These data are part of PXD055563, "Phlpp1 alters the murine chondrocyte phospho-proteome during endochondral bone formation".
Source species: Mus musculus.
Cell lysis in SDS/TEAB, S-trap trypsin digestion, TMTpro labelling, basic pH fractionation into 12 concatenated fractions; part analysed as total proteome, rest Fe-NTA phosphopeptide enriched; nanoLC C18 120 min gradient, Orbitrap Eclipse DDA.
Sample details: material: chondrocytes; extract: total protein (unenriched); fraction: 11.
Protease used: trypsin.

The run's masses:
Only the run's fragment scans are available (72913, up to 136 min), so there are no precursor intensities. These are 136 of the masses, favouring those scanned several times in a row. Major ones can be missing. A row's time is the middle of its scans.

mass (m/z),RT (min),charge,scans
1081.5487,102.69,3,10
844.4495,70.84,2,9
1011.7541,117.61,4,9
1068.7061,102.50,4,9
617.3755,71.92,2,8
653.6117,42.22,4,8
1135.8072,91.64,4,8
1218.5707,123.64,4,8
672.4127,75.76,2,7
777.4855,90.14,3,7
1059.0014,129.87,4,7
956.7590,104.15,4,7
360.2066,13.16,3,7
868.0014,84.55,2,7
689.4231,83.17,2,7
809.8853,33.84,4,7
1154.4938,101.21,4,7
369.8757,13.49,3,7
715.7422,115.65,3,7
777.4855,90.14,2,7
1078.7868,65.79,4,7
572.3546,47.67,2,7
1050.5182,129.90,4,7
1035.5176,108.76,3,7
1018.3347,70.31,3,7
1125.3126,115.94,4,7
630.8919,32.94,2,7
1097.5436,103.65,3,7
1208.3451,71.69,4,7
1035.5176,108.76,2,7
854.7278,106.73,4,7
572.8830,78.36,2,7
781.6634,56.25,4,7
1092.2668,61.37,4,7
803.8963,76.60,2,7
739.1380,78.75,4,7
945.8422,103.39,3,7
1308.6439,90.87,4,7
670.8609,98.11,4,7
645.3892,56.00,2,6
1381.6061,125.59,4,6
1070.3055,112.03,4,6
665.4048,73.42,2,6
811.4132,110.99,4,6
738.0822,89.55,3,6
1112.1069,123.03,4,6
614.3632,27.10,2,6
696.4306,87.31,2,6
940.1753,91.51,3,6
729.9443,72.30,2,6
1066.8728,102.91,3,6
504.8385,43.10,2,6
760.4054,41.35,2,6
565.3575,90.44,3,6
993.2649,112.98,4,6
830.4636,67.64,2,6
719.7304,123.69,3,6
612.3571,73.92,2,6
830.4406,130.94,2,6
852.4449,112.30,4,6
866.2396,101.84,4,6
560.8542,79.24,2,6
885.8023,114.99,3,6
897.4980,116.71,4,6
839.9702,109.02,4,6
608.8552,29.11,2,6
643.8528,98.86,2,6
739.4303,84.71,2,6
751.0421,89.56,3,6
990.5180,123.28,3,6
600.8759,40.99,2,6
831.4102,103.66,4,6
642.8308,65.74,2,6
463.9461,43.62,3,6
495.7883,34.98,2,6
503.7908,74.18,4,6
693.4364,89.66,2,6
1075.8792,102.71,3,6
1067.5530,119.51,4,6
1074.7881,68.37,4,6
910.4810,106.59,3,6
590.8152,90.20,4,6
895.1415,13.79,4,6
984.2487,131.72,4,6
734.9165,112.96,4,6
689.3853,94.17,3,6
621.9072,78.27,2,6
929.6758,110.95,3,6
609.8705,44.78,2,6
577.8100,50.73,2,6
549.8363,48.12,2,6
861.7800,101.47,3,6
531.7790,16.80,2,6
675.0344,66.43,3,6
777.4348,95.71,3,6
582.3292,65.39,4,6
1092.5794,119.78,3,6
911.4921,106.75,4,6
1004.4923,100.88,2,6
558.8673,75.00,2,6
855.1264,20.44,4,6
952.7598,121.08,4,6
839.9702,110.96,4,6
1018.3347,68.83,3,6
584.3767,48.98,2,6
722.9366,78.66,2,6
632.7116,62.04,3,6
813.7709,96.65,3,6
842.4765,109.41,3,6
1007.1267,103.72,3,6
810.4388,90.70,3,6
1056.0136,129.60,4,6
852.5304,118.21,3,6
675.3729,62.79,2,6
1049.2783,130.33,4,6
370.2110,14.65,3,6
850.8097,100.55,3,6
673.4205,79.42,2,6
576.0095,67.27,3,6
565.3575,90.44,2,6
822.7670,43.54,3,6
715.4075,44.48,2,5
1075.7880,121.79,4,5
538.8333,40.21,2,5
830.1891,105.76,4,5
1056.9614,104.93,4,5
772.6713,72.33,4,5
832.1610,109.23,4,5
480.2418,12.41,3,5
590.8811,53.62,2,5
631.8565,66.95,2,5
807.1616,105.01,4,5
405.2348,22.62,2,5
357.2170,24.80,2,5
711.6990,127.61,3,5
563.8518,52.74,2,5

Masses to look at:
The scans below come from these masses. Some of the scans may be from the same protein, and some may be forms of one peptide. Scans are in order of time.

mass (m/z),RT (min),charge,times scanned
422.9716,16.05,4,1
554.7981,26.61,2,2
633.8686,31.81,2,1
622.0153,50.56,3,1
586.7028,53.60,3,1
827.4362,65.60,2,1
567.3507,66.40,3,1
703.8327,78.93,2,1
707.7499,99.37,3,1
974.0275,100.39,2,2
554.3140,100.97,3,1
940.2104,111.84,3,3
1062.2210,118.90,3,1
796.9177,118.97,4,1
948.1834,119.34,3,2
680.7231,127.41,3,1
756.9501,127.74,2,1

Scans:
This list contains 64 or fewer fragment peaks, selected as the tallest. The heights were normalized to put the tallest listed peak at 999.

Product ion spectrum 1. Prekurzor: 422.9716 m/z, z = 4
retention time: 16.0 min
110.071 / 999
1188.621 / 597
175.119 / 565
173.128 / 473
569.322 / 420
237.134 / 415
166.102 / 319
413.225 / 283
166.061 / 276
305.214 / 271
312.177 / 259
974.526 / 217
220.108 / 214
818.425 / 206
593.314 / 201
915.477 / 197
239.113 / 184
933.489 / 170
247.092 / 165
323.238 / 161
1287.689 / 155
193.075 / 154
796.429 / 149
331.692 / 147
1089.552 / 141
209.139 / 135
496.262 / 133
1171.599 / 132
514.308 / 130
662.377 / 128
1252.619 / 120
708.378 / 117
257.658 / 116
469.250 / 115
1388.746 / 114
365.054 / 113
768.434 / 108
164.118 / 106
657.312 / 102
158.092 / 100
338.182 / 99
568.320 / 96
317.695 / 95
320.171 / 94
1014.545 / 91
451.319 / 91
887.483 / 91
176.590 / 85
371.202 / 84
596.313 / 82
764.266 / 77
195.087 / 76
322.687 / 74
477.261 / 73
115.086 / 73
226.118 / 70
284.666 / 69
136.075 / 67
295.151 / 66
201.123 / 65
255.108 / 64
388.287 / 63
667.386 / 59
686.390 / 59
Explained peaks: 175.12: y1 +R | 312.18: y2 +H | 413.23: y3 +T | 657.31: y5 +PM(ox) | 1252.62: y10 | 237.13: b2 +VH | 338.18: b3 +T | 158.09: y1-NH3 | 295.15: y2-NH3 | 496.26: y4-CH4SO | 593.31: y5-CH4SO | 818.43: y7-CH4SO | 974.53: y8-CH4SO | 1089.55: y9-CH4SO | 1188.62: y10-CH4SO | 1287.69: y11-CH4SO | 1388.75: y12-CH4SO | 320.17: b3-H2O | 1014.55: b9-H2O | 209.14: a2 | 371.20: int(VDR) | 110.07: imm(H)
Suggested sequence: VHTVVDRPQPM(ox)THR
Reliability: 0.70
Not ruled out: VHTVVDRPQP(ox)MTHR (confidence 0.30)

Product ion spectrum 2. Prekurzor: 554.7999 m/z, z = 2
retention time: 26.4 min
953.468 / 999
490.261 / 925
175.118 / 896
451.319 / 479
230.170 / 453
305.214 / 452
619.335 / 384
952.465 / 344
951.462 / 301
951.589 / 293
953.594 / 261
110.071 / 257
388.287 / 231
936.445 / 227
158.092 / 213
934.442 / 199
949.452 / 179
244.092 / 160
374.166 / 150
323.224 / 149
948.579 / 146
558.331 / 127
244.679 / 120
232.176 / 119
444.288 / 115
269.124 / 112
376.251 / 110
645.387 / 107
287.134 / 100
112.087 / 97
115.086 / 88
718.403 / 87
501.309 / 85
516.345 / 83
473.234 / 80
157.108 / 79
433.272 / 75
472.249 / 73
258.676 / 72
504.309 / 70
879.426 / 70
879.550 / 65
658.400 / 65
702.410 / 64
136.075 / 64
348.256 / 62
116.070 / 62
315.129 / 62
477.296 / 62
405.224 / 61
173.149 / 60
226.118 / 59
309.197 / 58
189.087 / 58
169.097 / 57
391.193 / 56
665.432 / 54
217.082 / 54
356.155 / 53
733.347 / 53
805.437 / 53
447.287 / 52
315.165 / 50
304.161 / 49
Explained peaks: 175.12: y1 +R | 304.16: y2 +E | 391.19: y3 +S | 490.26: y4 +V | 733.35: y7 +AGD | 376.25: b1 +(tmtpro)-A | 447.29: b2 +A | 504.31: b3 +G | 619.34: b4 +D | 718.40: b5 +V | 805.44: b6 +S | 157.11: y1-H2O | 158.09: y1-NH3 | 287.13: y2-NH3 | 374.17: y3-NH3 | 472.25: y4-H2O | 473.23: y4-NH3 | 348.26: a1 | 244.09: int(AGD) | 112.09: imm(R-NH3) | 305.21: whole tag
Suggested sequence: (tmtpro)-AAGDVSER
Reliability: 0.99

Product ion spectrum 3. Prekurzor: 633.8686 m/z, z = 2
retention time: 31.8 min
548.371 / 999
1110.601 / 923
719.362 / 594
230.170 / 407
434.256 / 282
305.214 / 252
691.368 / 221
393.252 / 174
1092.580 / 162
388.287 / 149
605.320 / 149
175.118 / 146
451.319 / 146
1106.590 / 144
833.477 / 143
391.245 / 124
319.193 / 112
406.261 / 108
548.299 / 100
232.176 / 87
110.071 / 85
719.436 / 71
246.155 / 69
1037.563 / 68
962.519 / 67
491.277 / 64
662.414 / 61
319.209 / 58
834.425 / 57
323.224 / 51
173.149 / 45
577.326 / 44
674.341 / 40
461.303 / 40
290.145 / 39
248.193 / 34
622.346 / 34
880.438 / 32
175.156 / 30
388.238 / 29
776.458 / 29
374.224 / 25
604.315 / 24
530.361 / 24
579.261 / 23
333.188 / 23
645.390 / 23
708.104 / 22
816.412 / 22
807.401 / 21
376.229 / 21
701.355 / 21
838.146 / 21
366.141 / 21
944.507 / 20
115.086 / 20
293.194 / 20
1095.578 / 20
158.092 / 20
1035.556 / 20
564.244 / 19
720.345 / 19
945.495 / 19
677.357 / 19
Explained peaks: 451.32: y1 +K(tmtpro) | 548.37: y2 +P | 662.41: y3 +N | 719.44: y4 +G | 776.46: y5 +G | 833.48: y6 +G | 434.26: b1 +(tmtpro)-E | 491.28: b2 +G | 548.30: b3 +G | 605.32: b4 +G | 719.36: b5 +N | 816.41: b6 +P | 530.36: y2-H2O | 645.39: y3-NH3 | 701.36: b5-H2O | 406.26: a1 | 577.33: a4 | 691.37: a5 | 305.21: whole tag
Suggested sequence: (tmtpro)-EGGGNPK(tmtpro)
Reliability: 0.99

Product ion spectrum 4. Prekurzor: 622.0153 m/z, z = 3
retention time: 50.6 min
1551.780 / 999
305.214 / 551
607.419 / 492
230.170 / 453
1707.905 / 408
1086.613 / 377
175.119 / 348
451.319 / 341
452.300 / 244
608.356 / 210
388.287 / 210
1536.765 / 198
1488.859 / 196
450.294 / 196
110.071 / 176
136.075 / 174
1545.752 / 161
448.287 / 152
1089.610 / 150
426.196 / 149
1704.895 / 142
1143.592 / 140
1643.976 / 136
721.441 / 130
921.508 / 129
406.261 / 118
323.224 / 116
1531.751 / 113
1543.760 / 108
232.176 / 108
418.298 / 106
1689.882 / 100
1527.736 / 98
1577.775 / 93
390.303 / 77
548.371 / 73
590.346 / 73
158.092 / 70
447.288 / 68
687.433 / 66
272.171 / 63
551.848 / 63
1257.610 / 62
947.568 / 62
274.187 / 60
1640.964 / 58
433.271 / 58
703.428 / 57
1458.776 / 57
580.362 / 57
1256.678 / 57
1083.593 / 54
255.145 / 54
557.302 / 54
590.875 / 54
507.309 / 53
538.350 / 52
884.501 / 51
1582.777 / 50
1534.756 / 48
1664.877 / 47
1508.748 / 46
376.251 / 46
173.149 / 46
Explained peaks: 175.12: y1 +R | 607.42: y2 +K(tmtpro) | 1143.59: y6 | 1256.68: y7 +I | 1458.78: y9 +TT | 406.26: b1 +(tmtpro)-T | 507.31: b2 +T | 608.36: b3 +T | 721.44: b4 +I | 884.50: b5 +Y | 1257.61: b8 +EED | 158.09: y1-NH3 | 590.35: b3-H2O | 703.43: b4-H2O | 580.36: a3 | 136.08: imm(Y) | 305.21: whole tag
Suggested sequence: (tmtpro)-TTTIYEEDK(tmtpro)R
Reliability: 0.99

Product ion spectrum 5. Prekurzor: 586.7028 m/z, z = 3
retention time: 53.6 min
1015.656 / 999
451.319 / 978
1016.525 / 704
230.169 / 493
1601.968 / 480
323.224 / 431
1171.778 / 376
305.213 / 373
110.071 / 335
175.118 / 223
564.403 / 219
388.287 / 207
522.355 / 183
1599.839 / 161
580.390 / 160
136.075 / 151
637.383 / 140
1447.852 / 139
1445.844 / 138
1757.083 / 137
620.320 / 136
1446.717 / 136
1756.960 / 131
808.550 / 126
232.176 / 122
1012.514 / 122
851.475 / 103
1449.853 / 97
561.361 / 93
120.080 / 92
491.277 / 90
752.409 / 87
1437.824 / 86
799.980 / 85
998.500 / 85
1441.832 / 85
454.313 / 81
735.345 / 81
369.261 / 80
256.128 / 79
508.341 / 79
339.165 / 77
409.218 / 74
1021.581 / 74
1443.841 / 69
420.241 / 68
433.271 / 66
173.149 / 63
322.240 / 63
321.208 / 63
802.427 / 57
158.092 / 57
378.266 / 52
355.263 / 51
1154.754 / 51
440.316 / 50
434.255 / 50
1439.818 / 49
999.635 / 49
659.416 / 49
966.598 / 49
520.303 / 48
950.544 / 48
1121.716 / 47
Explained peaks: 451.32: y1 +K(tmtpro) | 637.38: y3 +AD | 752.41: y4 +D | 851.48: y5 +V | 950.54: y6 +V | 1021.58: y7 +A | 369.26: b1 2+ +(tmtpro)-K(tmtpro) | 808.55: b2 +A | 454.31: b3 2+ +V | 1121.72: b5 +VD | 561.36: b5 2+ | 305.21: whole tag
Suggested sequence: (tmtpro)-K(tmtpro)AVVDADK(tmtpro)
Reliability: 0.98

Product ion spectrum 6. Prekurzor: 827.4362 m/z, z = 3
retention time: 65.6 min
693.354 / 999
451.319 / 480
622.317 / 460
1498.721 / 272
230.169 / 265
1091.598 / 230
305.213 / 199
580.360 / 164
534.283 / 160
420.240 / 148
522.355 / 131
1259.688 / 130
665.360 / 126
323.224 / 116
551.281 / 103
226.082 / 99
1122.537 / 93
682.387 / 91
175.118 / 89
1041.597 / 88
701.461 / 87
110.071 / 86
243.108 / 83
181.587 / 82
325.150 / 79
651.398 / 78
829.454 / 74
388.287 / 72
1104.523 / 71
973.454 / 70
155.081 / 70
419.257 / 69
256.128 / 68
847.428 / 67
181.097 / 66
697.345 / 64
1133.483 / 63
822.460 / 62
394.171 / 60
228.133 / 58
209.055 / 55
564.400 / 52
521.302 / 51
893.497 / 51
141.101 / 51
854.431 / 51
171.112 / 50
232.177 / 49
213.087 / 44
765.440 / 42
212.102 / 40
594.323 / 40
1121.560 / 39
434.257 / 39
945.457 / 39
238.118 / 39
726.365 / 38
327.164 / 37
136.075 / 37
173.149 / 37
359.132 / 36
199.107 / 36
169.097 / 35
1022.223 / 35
Explained peaks: 451.32: y1 +K(tmtpro) | 580.36: y2 +E | 651.40: y3 +A | 765.44: y4 +N | 822.46: y5 +G | 893.50: y6 +A | 1091.60: y8 +PT | 1259.69: y10 +PA | 420.24: b1 +(tmtpro)-D | 551.28: b2 +M | 622.32: b3 +A | 693.35: b4 +A | 847.43: b6 +PG | 1122.54: b9 +TSS | 1104.52: b9-H2O | 594.32: a3 | 665.36: a4 | 141.10: int(AP-CO) | 155.08: int(PG) | 169.10: int(AP) | 171.11: int(PT-CO) | 181.10: int(PT-H2O) | 199.11: int(PT) | 238.12: int(PGT-H2O) | 243.11: int(AGN) | 256.13: int(PGT) | 327.16: int(APGT) | 305.21: whole tag
Suggested sequence: (tmtpro)-DMAAPGTSSVPAPTAGNAEK(tmtpro)
Reliability: 0.99

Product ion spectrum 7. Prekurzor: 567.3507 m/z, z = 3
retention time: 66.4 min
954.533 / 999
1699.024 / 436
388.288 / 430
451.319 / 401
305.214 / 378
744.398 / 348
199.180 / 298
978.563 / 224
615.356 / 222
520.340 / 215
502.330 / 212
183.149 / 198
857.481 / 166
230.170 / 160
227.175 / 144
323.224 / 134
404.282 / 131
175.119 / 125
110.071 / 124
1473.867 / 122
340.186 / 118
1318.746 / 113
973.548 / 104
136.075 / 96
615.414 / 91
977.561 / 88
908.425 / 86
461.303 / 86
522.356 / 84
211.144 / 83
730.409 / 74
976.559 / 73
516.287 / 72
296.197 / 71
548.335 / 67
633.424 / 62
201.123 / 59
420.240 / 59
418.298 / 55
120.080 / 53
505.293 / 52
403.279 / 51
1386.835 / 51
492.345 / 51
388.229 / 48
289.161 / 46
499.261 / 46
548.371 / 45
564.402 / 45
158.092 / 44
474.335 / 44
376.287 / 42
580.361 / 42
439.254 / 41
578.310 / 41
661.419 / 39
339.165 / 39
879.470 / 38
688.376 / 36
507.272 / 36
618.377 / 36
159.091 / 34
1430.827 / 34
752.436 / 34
Explained peaks: 175.12: y1 +R | 289.16: y3 +GG | 388.23: y4 +V | 516.29: y5 +Q | 615.36: y6 +V | 744.40: y7 +E | 857.48: y8 +I | 954.53: y9 +P | 1386.84: y10 +K(tmtpro) | 1473.87: y11 +S | 227.18: b2 +IL | 158.09: y1-NH3 | 499.26: y5-NH3 | 420.24: y8-H2O 2+ | 296.20: b3-H2O | 199.18: a2 | 340.19: int(PIE) | 439.25: int(PIEV) | 615.41: int(LSK(tmtpro)-H2O) | 633.42: int(LSK(tmtpro)) | 305.21: whole tag
Suggested sequence: ILSK(tmtpro)PIEVQVGGR
Reliability: 0.99

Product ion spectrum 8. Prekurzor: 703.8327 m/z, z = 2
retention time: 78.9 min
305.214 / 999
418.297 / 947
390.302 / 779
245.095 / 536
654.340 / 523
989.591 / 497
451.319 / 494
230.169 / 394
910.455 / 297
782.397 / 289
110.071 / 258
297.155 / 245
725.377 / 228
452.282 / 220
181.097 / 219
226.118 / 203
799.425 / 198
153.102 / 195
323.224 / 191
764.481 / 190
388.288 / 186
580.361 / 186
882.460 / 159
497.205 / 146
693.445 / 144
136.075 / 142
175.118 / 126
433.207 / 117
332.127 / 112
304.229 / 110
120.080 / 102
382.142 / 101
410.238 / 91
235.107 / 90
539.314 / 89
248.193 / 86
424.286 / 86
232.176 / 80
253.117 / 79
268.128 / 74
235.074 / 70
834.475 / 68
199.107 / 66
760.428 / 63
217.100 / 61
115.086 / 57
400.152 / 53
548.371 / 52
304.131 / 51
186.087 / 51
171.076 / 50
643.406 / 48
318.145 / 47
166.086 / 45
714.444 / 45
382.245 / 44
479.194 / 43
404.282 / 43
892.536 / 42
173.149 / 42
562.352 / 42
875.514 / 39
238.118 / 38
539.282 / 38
Explained peaks: 166.09: y1 +F | 253.12: y2 +S | 400.15: y3 +M(ox) | 497.21: y4 +P | 452.28: b1 +(tmtpro)-F | 539.31: b2 +S | 654.34: b3 +D | 725.38: b4 +A | 782.40: b5 +G | 910.46: b6 +Q | 235.11: y2-H2O | 382.14: y3-H2O | 433.21: y4-CH4SO | 479.19: y4-H2O | 424.29: a1 | 882.46: a6 | 332.13: int(PM(ox)S) | 120.08: imm(F) | 305.21: whole tag
Suggested sequence: (tmtpro)-FSDAGQPM(ox)SF
Reliability: 0.95

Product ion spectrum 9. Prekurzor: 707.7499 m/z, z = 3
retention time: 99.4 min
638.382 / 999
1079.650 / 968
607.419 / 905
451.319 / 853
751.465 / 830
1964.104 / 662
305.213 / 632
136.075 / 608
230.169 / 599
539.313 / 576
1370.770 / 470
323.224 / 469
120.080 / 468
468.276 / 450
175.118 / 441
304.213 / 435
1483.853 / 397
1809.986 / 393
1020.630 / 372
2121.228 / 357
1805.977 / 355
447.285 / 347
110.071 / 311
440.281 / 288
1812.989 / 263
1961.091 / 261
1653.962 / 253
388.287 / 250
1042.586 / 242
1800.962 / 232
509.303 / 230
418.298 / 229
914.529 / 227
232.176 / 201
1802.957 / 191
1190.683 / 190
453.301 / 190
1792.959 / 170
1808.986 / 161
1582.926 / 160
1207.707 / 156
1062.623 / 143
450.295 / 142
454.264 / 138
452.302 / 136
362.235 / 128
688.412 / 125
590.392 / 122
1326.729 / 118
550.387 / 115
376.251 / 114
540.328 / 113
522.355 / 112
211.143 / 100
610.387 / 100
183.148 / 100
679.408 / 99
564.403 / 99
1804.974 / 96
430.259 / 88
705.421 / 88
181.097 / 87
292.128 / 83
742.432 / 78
Explained peaks: 175.12: y1 +R | 607.42: y2 +K(tmtpro) | 304.21: y2 2+ | 1079.65: y6 | 540.33: y6 2+ | 1207.71: y7 +Q | 1370.77: y8 +Y | 1483.85: y9 +L | 742.43: y9 2+ | 1582.93: y10 +V | 1653.96: y11 +A | 468.28: b1 +(tmtpro)-Y | 539.31: b2 +A | 638.38: b3 +V | 751.47: b4 +L | 914.53: b5 +Y | 1042.59: b6 +Q | 590.39: y2-NH3 | 705.42: y3-NH3 | 1062.62: y6-NH3 | 1190.68: y7-NH3 | 440.28: a1 | 610.39: a3 | 2121.23: precursor | 183.15: int(PL-CO) | 211.14: int(PL) | 292.13: int(YQ) | 120.08: imm(F) | 136.08: imm(Y) | 305.21: whole tag
Suggested sequence: (tmtpro)-YAVLYQPLFDK(tmtpro)R
Reliability: 0.99

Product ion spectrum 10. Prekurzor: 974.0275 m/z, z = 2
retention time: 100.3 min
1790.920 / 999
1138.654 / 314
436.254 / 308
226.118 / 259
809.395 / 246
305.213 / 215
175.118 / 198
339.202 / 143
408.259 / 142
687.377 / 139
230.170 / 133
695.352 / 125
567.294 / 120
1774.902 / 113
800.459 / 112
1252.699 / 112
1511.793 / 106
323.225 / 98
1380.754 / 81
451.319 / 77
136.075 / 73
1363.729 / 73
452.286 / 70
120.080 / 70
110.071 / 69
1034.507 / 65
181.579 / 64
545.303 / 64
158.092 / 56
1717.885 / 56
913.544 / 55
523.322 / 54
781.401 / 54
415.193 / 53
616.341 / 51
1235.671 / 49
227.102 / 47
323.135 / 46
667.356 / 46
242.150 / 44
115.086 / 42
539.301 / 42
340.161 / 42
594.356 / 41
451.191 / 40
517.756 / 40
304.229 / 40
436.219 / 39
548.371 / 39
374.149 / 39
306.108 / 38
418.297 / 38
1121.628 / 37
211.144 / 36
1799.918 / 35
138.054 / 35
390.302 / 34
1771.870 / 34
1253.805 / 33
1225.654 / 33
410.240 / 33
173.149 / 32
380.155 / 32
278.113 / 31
Explained peaks: 175.12: y1 +R | 545.30: y4 +LQE | 616.34: y5 +A | 687.38: y6 +A | 800.46: y7 +L | 913.54: y8 +I | 1138.65: y10 +PQ | 1252.70: y11 +N | 1380.75: y12 +Q | 1511.79: y13 +M | 436.25: b1 +(tmtpro)-M | 567.29: b2 +M | 695.35: b3 +Q | 809.40: b4 +N | 1034.51: b6 +PQ | 158.09: y1-NH3 | 415.19: y3-NH3 | 1121.63: y10-NH3 | 1235.67: y11-NH3 | 1363.73: y12-NH3 | 408.26: a1 | 539.30: a2 | 667.36: a3 | 781.40: a4 | 226.12: int(PQ) | 242.15: int(QI) | 339.20: int(PQI) | 340.16: int(QNP) | 374.15: int(MQN) | 452.29: int(PQIL) | 523.32: int(PQILA) | 594.36: int(PQILAA) | 305.21: whole tag
Suggested sequence: (tmtpro)-MMQNPQILAALQER
Reliability: 0.99

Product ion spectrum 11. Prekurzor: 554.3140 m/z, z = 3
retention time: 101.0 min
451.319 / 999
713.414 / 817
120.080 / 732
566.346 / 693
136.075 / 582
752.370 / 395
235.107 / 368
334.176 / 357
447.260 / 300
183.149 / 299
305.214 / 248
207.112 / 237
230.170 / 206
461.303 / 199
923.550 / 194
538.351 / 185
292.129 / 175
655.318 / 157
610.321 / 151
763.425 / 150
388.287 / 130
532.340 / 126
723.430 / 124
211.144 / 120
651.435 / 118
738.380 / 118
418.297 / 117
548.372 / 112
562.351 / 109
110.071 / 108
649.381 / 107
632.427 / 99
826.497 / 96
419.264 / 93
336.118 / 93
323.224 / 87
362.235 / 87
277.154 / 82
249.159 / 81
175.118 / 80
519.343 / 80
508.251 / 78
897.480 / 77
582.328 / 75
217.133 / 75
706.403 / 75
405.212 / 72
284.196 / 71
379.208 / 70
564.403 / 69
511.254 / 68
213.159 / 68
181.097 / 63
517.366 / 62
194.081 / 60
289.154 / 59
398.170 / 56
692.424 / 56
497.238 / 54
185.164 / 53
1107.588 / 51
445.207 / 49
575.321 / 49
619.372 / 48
Explained peaks: 451.32: y1 +K(tmtpro) | 566.35: y2 +D | 713.41: y3 +F | 826.50: y4 +L | 923.55: y5 +P | 235.11: b2 +YA | 334.18: b3 +V | 447.26: b4 +L | 610.32: b5 +Y | 738.38: b6 +Q | 207.11: a2 | 419.26: a4 | 582.33: a5 | 183.15: int(PL-CO) | 185.16: int(VL-CO) | 211.14: int(PL) | 213.16: int(VL) | 249.16: int(LY-CO) | 277.15: int(LY) | 284.20: int(AVL) | 292.13: int(YQ) | 405.21: int(LYQ) | 120.08: imm(F) | 136.08: imm(Y) | 305.21: whole tag
Suggested sequence: YAVLYQPLFDK(tmtpro)
Reliability: 0.99

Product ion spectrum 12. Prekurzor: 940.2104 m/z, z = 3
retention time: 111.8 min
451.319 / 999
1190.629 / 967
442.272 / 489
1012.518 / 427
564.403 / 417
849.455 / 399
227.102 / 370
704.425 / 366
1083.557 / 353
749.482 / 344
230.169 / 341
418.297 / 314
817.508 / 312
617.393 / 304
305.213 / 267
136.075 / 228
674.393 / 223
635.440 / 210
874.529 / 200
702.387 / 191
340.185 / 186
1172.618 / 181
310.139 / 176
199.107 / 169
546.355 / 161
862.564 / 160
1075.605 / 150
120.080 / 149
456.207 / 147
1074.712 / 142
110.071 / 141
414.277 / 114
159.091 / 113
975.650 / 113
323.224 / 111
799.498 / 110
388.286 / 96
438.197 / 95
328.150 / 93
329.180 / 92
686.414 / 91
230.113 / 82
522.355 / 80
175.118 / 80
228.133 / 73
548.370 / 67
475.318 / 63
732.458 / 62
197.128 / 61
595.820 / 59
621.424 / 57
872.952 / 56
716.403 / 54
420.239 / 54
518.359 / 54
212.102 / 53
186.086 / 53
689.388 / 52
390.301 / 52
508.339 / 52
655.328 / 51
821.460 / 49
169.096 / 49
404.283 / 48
Explained peaks: 451.32: y1 +K(tmtpro) | 564.40: y2 +I | 635.44: y3 +A | 749.48: y4 +N | 862.56: y5 +I | 975.65: y6 +L | 1074.71: y7 +V | 418.30: b1 +(tmtpro)-L | 475.32: b2 +G | 546.36: b3 +A | 617.39: b4 +A | 704.43: b5 +S | 817.51: b6 +L | 874.53: b7 +G | 1075.61: b9 +SN | 1190.63: b10 +D | 732.46: y4-NH3 | 686.41: b5-H2O | 799.50: b6-H2O | 1172.62: b10-H2O | 390.30: a1 | 518.36: a3 | 186.09: int(NA) | 199.11: int(PE-CO) | 212.10: int(TQ-H2O) | 227.10: int(PE) | 228.13: int(QV) | 230.11: int(TQ) | 310.14: int(PET-H2O) | 328.15: int(PET) | 329.18: int(TQV) | 456.21: int(PETQ) | 305.21: whole tag
Suggested sequence: (tmtpro)-LGAASLGSNDPETQVVLINAIK(tmtpro)
Reliability: 0.99

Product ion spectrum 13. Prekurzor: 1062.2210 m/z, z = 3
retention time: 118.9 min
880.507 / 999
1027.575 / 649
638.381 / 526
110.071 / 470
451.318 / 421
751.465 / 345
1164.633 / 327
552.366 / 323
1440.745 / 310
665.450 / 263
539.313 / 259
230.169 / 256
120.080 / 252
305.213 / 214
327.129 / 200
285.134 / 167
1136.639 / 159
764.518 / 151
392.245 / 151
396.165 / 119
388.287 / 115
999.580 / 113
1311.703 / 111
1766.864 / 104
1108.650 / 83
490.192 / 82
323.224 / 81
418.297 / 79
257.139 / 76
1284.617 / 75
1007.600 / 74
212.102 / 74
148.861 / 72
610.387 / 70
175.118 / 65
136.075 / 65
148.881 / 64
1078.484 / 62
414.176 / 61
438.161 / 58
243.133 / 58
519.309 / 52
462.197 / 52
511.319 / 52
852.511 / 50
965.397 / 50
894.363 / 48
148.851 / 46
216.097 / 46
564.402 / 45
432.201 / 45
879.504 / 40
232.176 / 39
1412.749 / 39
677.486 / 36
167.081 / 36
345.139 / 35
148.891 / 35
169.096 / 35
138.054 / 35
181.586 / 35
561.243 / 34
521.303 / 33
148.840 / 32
Explained peaks: 451.32: y1 +K(tmtpro) | 552.37: y2 +T | 665.45: y3 +L | 764.52: y4 +V | 1007.60: y6 +NE | 1108.65: y7 +T | 392.25: b1 +(tmtpro)-S | 539.31: b2 +F | 638.38: b3 +V | 751.47: b4 +L | 880.51: b5 +E | 1027.58: b6 +F | 1164.63: b7 +H | 1311.70: b8 +F | 1440.75: b9 +E | 1766.86: b12 +PND | 521.30: b2-H2O | 511.32: a2 | 610.39: a3 | 852.51: a5 | 999.58: a6 | 1136.64: a7 | 1412.75: a9 | 212.10: int(PN) | 216.10: int(TN) | 243.13: int(LE) | 257.14: int(FH-CO) | 285.13: int(FH) | 327.13: int(PND) | 345.14: int(TNE) | 396.17: int(EFH-H2O) | 414.18: int(EFH) | 432.20: int(FHF) | 490.19: int(PNDY) | 561.24: int(EFHF) | 110.07: imm(H) | 120.08: imm(F) | 136.08: imm(Y) | 305.21: whole tag
Suggested sequence: (tmtpro)-SFVLEFHFEPNDYFTNEVLTK(tmtpro)
Reliability: 0.99

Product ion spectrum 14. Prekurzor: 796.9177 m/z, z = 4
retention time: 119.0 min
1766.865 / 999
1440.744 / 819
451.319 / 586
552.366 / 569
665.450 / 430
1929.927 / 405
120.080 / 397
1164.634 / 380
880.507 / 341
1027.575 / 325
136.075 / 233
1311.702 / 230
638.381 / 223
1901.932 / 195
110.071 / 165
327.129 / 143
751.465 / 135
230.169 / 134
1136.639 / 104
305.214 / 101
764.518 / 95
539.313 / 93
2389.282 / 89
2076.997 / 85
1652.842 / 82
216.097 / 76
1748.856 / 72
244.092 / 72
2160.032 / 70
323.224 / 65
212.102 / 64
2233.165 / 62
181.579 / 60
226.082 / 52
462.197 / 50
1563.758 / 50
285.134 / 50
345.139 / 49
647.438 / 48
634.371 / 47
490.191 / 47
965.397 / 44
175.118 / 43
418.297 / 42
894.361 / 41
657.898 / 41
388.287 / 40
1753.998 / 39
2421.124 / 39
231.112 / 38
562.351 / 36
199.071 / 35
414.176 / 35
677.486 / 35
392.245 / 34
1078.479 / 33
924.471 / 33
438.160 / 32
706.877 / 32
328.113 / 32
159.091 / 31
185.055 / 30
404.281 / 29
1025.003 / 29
Same neutral mass as scan 13, at another charge and at about the same time. The peaks in common include scan 13's b7, b8, b9, b12, y1, y2, y3 and y4.
Explained peaks: 451.32: y1 +K(tmtpro) | 552.37: y2 +T | 665.45: y3 +L | 764.52: y4 +V | 392.25: b1 +(tmtpro)-S | 539.31: b2 +F | 638.38: b3 +V | 751.47: b4 +L | 880.51: b5 +E | 1027.58: b6 +F | 1164.63: b7 +H | 1311.70: b8 +F | 1440.74: b9 +E | 1766.87: b12 +PND | 1929.93: b13 +Y | 2077.00: b14 +F | 2421.12: b17 +TNE | 647.44: y3-H2O | 1748.86: b12-H2O | 2160.03: b15-H2O | 1136.64: a7 | 1901.93: a13 | 212.10: int(PN) | 216.10: int(TN) | 226.08: int(NE-H2O) | 244.09: int(NE) | 285.13: int(FH) | 327.13: int(PND) | 345.14: int(TNE) | 414.18: int(EFH) | 490.19: int(PNDY) | 110.07: imm(H) | 120.08: imm(F) | 136.08: imm(Y) | 305.21: whole tag
Suggested sequence: (tmtpro)-SFVLEFHFEPNDYFTNEVLTK(tmtpro)
Reliability: 0.99

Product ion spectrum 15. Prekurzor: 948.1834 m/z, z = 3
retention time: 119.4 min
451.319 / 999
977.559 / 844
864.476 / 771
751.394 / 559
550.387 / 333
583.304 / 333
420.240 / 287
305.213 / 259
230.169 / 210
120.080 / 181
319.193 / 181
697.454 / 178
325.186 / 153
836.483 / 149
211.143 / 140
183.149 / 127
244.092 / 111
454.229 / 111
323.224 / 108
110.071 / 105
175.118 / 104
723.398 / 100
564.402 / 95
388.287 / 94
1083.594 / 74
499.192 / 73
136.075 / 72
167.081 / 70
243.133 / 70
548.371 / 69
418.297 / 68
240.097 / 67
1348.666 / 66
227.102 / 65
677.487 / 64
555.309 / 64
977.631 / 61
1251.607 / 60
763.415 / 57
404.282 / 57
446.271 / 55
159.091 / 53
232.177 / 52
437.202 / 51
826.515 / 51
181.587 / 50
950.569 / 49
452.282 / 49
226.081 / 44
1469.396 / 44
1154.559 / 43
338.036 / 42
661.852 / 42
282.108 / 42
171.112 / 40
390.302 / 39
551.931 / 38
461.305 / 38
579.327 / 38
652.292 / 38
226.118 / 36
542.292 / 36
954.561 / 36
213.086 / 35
Explained peaks: 451.32: y1 +K(tmtpro) | 550.39: y2 +V | 697.45: y3 +F | 954.56: y5 +EQ | 1083.59: y6 +E | 420.24: b1 +(tmtpro)-D | 583.30: b2 +Y | 751.39: b4 +PA | 864.48: b5 +L | 977.56: b6 +L | 555.31: a2 | 723.40: a4 | 836.48: a5 | 183.15: int(LP-CO) | 211.14: int(LP) | 226.08: int(NE-H2O) | 243.13: int(EL) | 244.09: int(NE) | 325.19: int(PLN) | 454.23: int(PLNE) | 120.08: imm(F) | 136.08: imm(Y) | 305.21: whole tag
Suggested sequence: (tmtpro)-DYPALLPLNESELEEQFVK(tmtpro)
Reliability: 0.99

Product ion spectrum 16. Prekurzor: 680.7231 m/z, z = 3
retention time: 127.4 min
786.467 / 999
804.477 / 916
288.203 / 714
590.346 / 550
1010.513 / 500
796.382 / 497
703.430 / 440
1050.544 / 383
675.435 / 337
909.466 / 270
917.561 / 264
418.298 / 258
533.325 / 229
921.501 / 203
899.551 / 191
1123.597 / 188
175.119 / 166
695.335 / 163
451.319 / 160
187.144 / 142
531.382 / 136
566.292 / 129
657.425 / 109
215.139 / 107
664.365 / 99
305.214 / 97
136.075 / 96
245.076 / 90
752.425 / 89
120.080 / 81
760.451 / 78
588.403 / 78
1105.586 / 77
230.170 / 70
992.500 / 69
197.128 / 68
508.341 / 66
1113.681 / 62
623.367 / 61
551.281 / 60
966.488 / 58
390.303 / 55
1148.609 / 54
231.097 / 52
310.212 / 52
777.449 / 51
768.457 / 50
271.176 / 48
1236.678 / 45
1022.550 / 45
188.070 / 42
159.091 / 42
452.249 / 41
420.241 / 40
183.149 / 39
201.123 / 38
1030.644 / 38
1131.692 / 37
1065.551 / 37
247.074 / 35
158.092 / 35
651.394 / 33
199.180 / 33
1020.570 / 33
Explained peaks: 175.12: y1 +R | 288.20: y2 +L | 566.29: y4 +YD | 695.34: y5 +E | 796.38: y6 +T | 909.47: y7 +L | 1010.51: y8 +T | 1123.60: y9 +L | 1236.68: y10 +L | 418.30: b1 +(tmtpro)-L | 533.33: b2 +D | 590.35: b3 +G | 703.43: b4 +I | 804.48: b5 +T | 917.56: b6 +L | 1030.64: b7 +L | 1131.69: b8 +T | 158.09: y1-NH3 | 271.18: y2-NH3 | 992.50: y8-H2O | 1105.59: y9-H2O | 786.47: b5-H2O | 899.55: b6-H2O | 1113.68: b8-H2O | 390.30: a1 | 675.44: a4 | 187.14: int(IT-CO) | 197.13: int(IT-H2O) | 215.14: int(IT) | 231.10: int(TE) | 136.08: imm(Y) | 305.21: whole tag
Suggested sequence: (tmtpro)-LDGITLLTLTEYDLR
Reliability: 0.99

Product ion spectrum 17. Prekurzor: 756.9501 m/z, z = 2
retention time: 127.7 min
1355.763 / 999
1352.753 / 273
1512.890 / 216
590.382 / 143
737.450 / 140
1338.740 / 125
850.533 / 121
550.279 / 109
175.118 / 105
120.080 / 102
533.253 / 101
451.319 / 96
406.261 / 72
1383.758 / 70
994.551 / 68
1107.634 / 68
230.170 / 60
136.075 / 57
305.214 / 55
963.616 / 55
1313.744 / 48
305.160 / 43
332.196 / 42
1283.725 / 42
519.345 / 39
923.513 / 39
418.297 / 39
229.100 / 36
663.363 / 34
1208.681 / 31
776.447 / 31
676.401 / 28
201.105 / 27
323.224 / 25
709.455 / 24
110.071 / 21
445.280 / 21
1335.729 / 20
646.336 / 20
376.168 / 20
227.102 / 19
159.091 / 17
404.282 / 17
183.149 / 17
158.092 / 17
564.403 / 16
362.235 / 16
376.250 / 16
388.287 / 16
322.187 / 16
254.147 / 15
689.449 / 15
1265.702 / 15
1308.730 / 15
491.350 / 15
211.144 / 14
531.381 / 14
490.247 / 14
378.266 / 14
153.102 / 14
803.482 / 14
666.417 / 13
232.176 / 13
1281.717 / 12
Explained peaks: 175.12: y1 +R | 322.19: y2 +F | 550.28: y4 +PM | 663.36: y5 +L | 776.45: y6 +L | 923.51: y7 +F | 994.55: y8 +A | 1107.63: y9 +I | 406.26: b1 +(tmtpro)-T | 519.35: b2 +I | 590.38: b3 +A | 737.45: b4 +F | 850.53: b5 +L | 963.62: b6 +L | 158.09: y1-NH3 | 305.16: y2-NH3 | 533.25: y4-NH3 | 646.34: y5-NH3 | 378.27: a1 | 491.35: a2 | 709.46: a4 | 1512.89: precursor | 332.20: int(IAF) | 376.17: int(PMF) | 445.28: int(IAFL) | 120.08: imm(F) | 305.21: whole tag
Suggested sequence: (tmtpro)-TIAFLLPMFR
Reliability: 0.99

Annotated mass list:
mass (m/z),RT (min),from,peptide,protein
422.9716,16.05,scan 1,VHTVVDRPQPM(ox)THR (site uncertain),Bag3
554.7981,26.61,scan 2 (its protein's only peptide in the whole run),(tmtpro)-AAGDVSER,Arhgap29 (rests on one peptide)
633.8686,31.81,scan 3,(tmtpro)-EGGGNPK(tmtpro),Tln2
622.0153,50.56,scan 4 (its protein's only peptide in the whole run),(tmtpro)-TTTIYEEDK(tmtpro)R,Kif23 (rests on one peptide)
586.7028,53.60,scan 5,(tmtpro)-K(tmtpro)AVVDADK(tmtpro),Ddx46
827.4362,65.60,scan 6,(tmtpro)-DMAAPGTSSVPAPTAGNAEK(tmtpro),Ddx46
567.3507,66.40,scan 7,ILSK(tmtpro)PIEVQVGGR,Ddx46
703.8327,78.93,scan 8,(tmtpro)-FSDAGQPM(ox)SF,Nap1l1
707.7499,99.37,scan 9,(tmtpro)-YAVLYQPLFDK(tmtpro)R,Nap1l1
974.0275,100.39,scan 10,(tmtpro)-MMQNPQILAALQER,Nap1l1
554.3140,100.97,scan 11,YAVLYQPLFDK(tmtpro),Nap1l1
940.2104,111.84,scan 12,(tmtpro)-LGAASLGSNDPETQVVLINAIK(tmtpro),Tln2
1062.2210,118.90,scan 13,(tmtpro)-SFVLEFHFEPNDYFTNEVLTK(tmtpro),Nap1l1
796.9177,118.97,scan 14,(tmtpro)-SFVLEFHFEPNDYFTNEVLTK(tmtpro),Nap1l1
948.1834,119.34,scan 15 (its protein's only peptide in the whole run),(tmtpro)-DYPALLPLNESELEEQFVK(tmtpro),Mtrfr (rests on one peptide)
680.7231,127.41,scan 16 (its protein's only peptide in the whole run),(tmtpro)-LDGITLLTLTEYDLR,Samd8 (rests on one peptide)
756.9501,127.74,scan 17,(tmtpro)-TIAFLLPMFR,Ddx46

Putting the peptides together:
- Scans 3 and 12: 2 peptides of Talin 2 (Tln2, A0A1L1SQ51). These scans cover residues 1785-1791 and 2067-2088 of its 2544 residues.
- Scans 5, 6, 7 and 17: 4 peptides of Probable ATP-dependent RNA helicase DDX46 (Ddx46, Q569Z5). These scans cover residues 272-279, 423-432, 574-586 and 829-848 of its 1032 residues.
- Scans 8, 9, 10, 11, 13 and 14: 5 peptides of Nucleosome assembly protein 1-like 1 (Nap1l1, P28656). These scans cover residues 42-55, 106-117 and 203-231 of its 391 residues.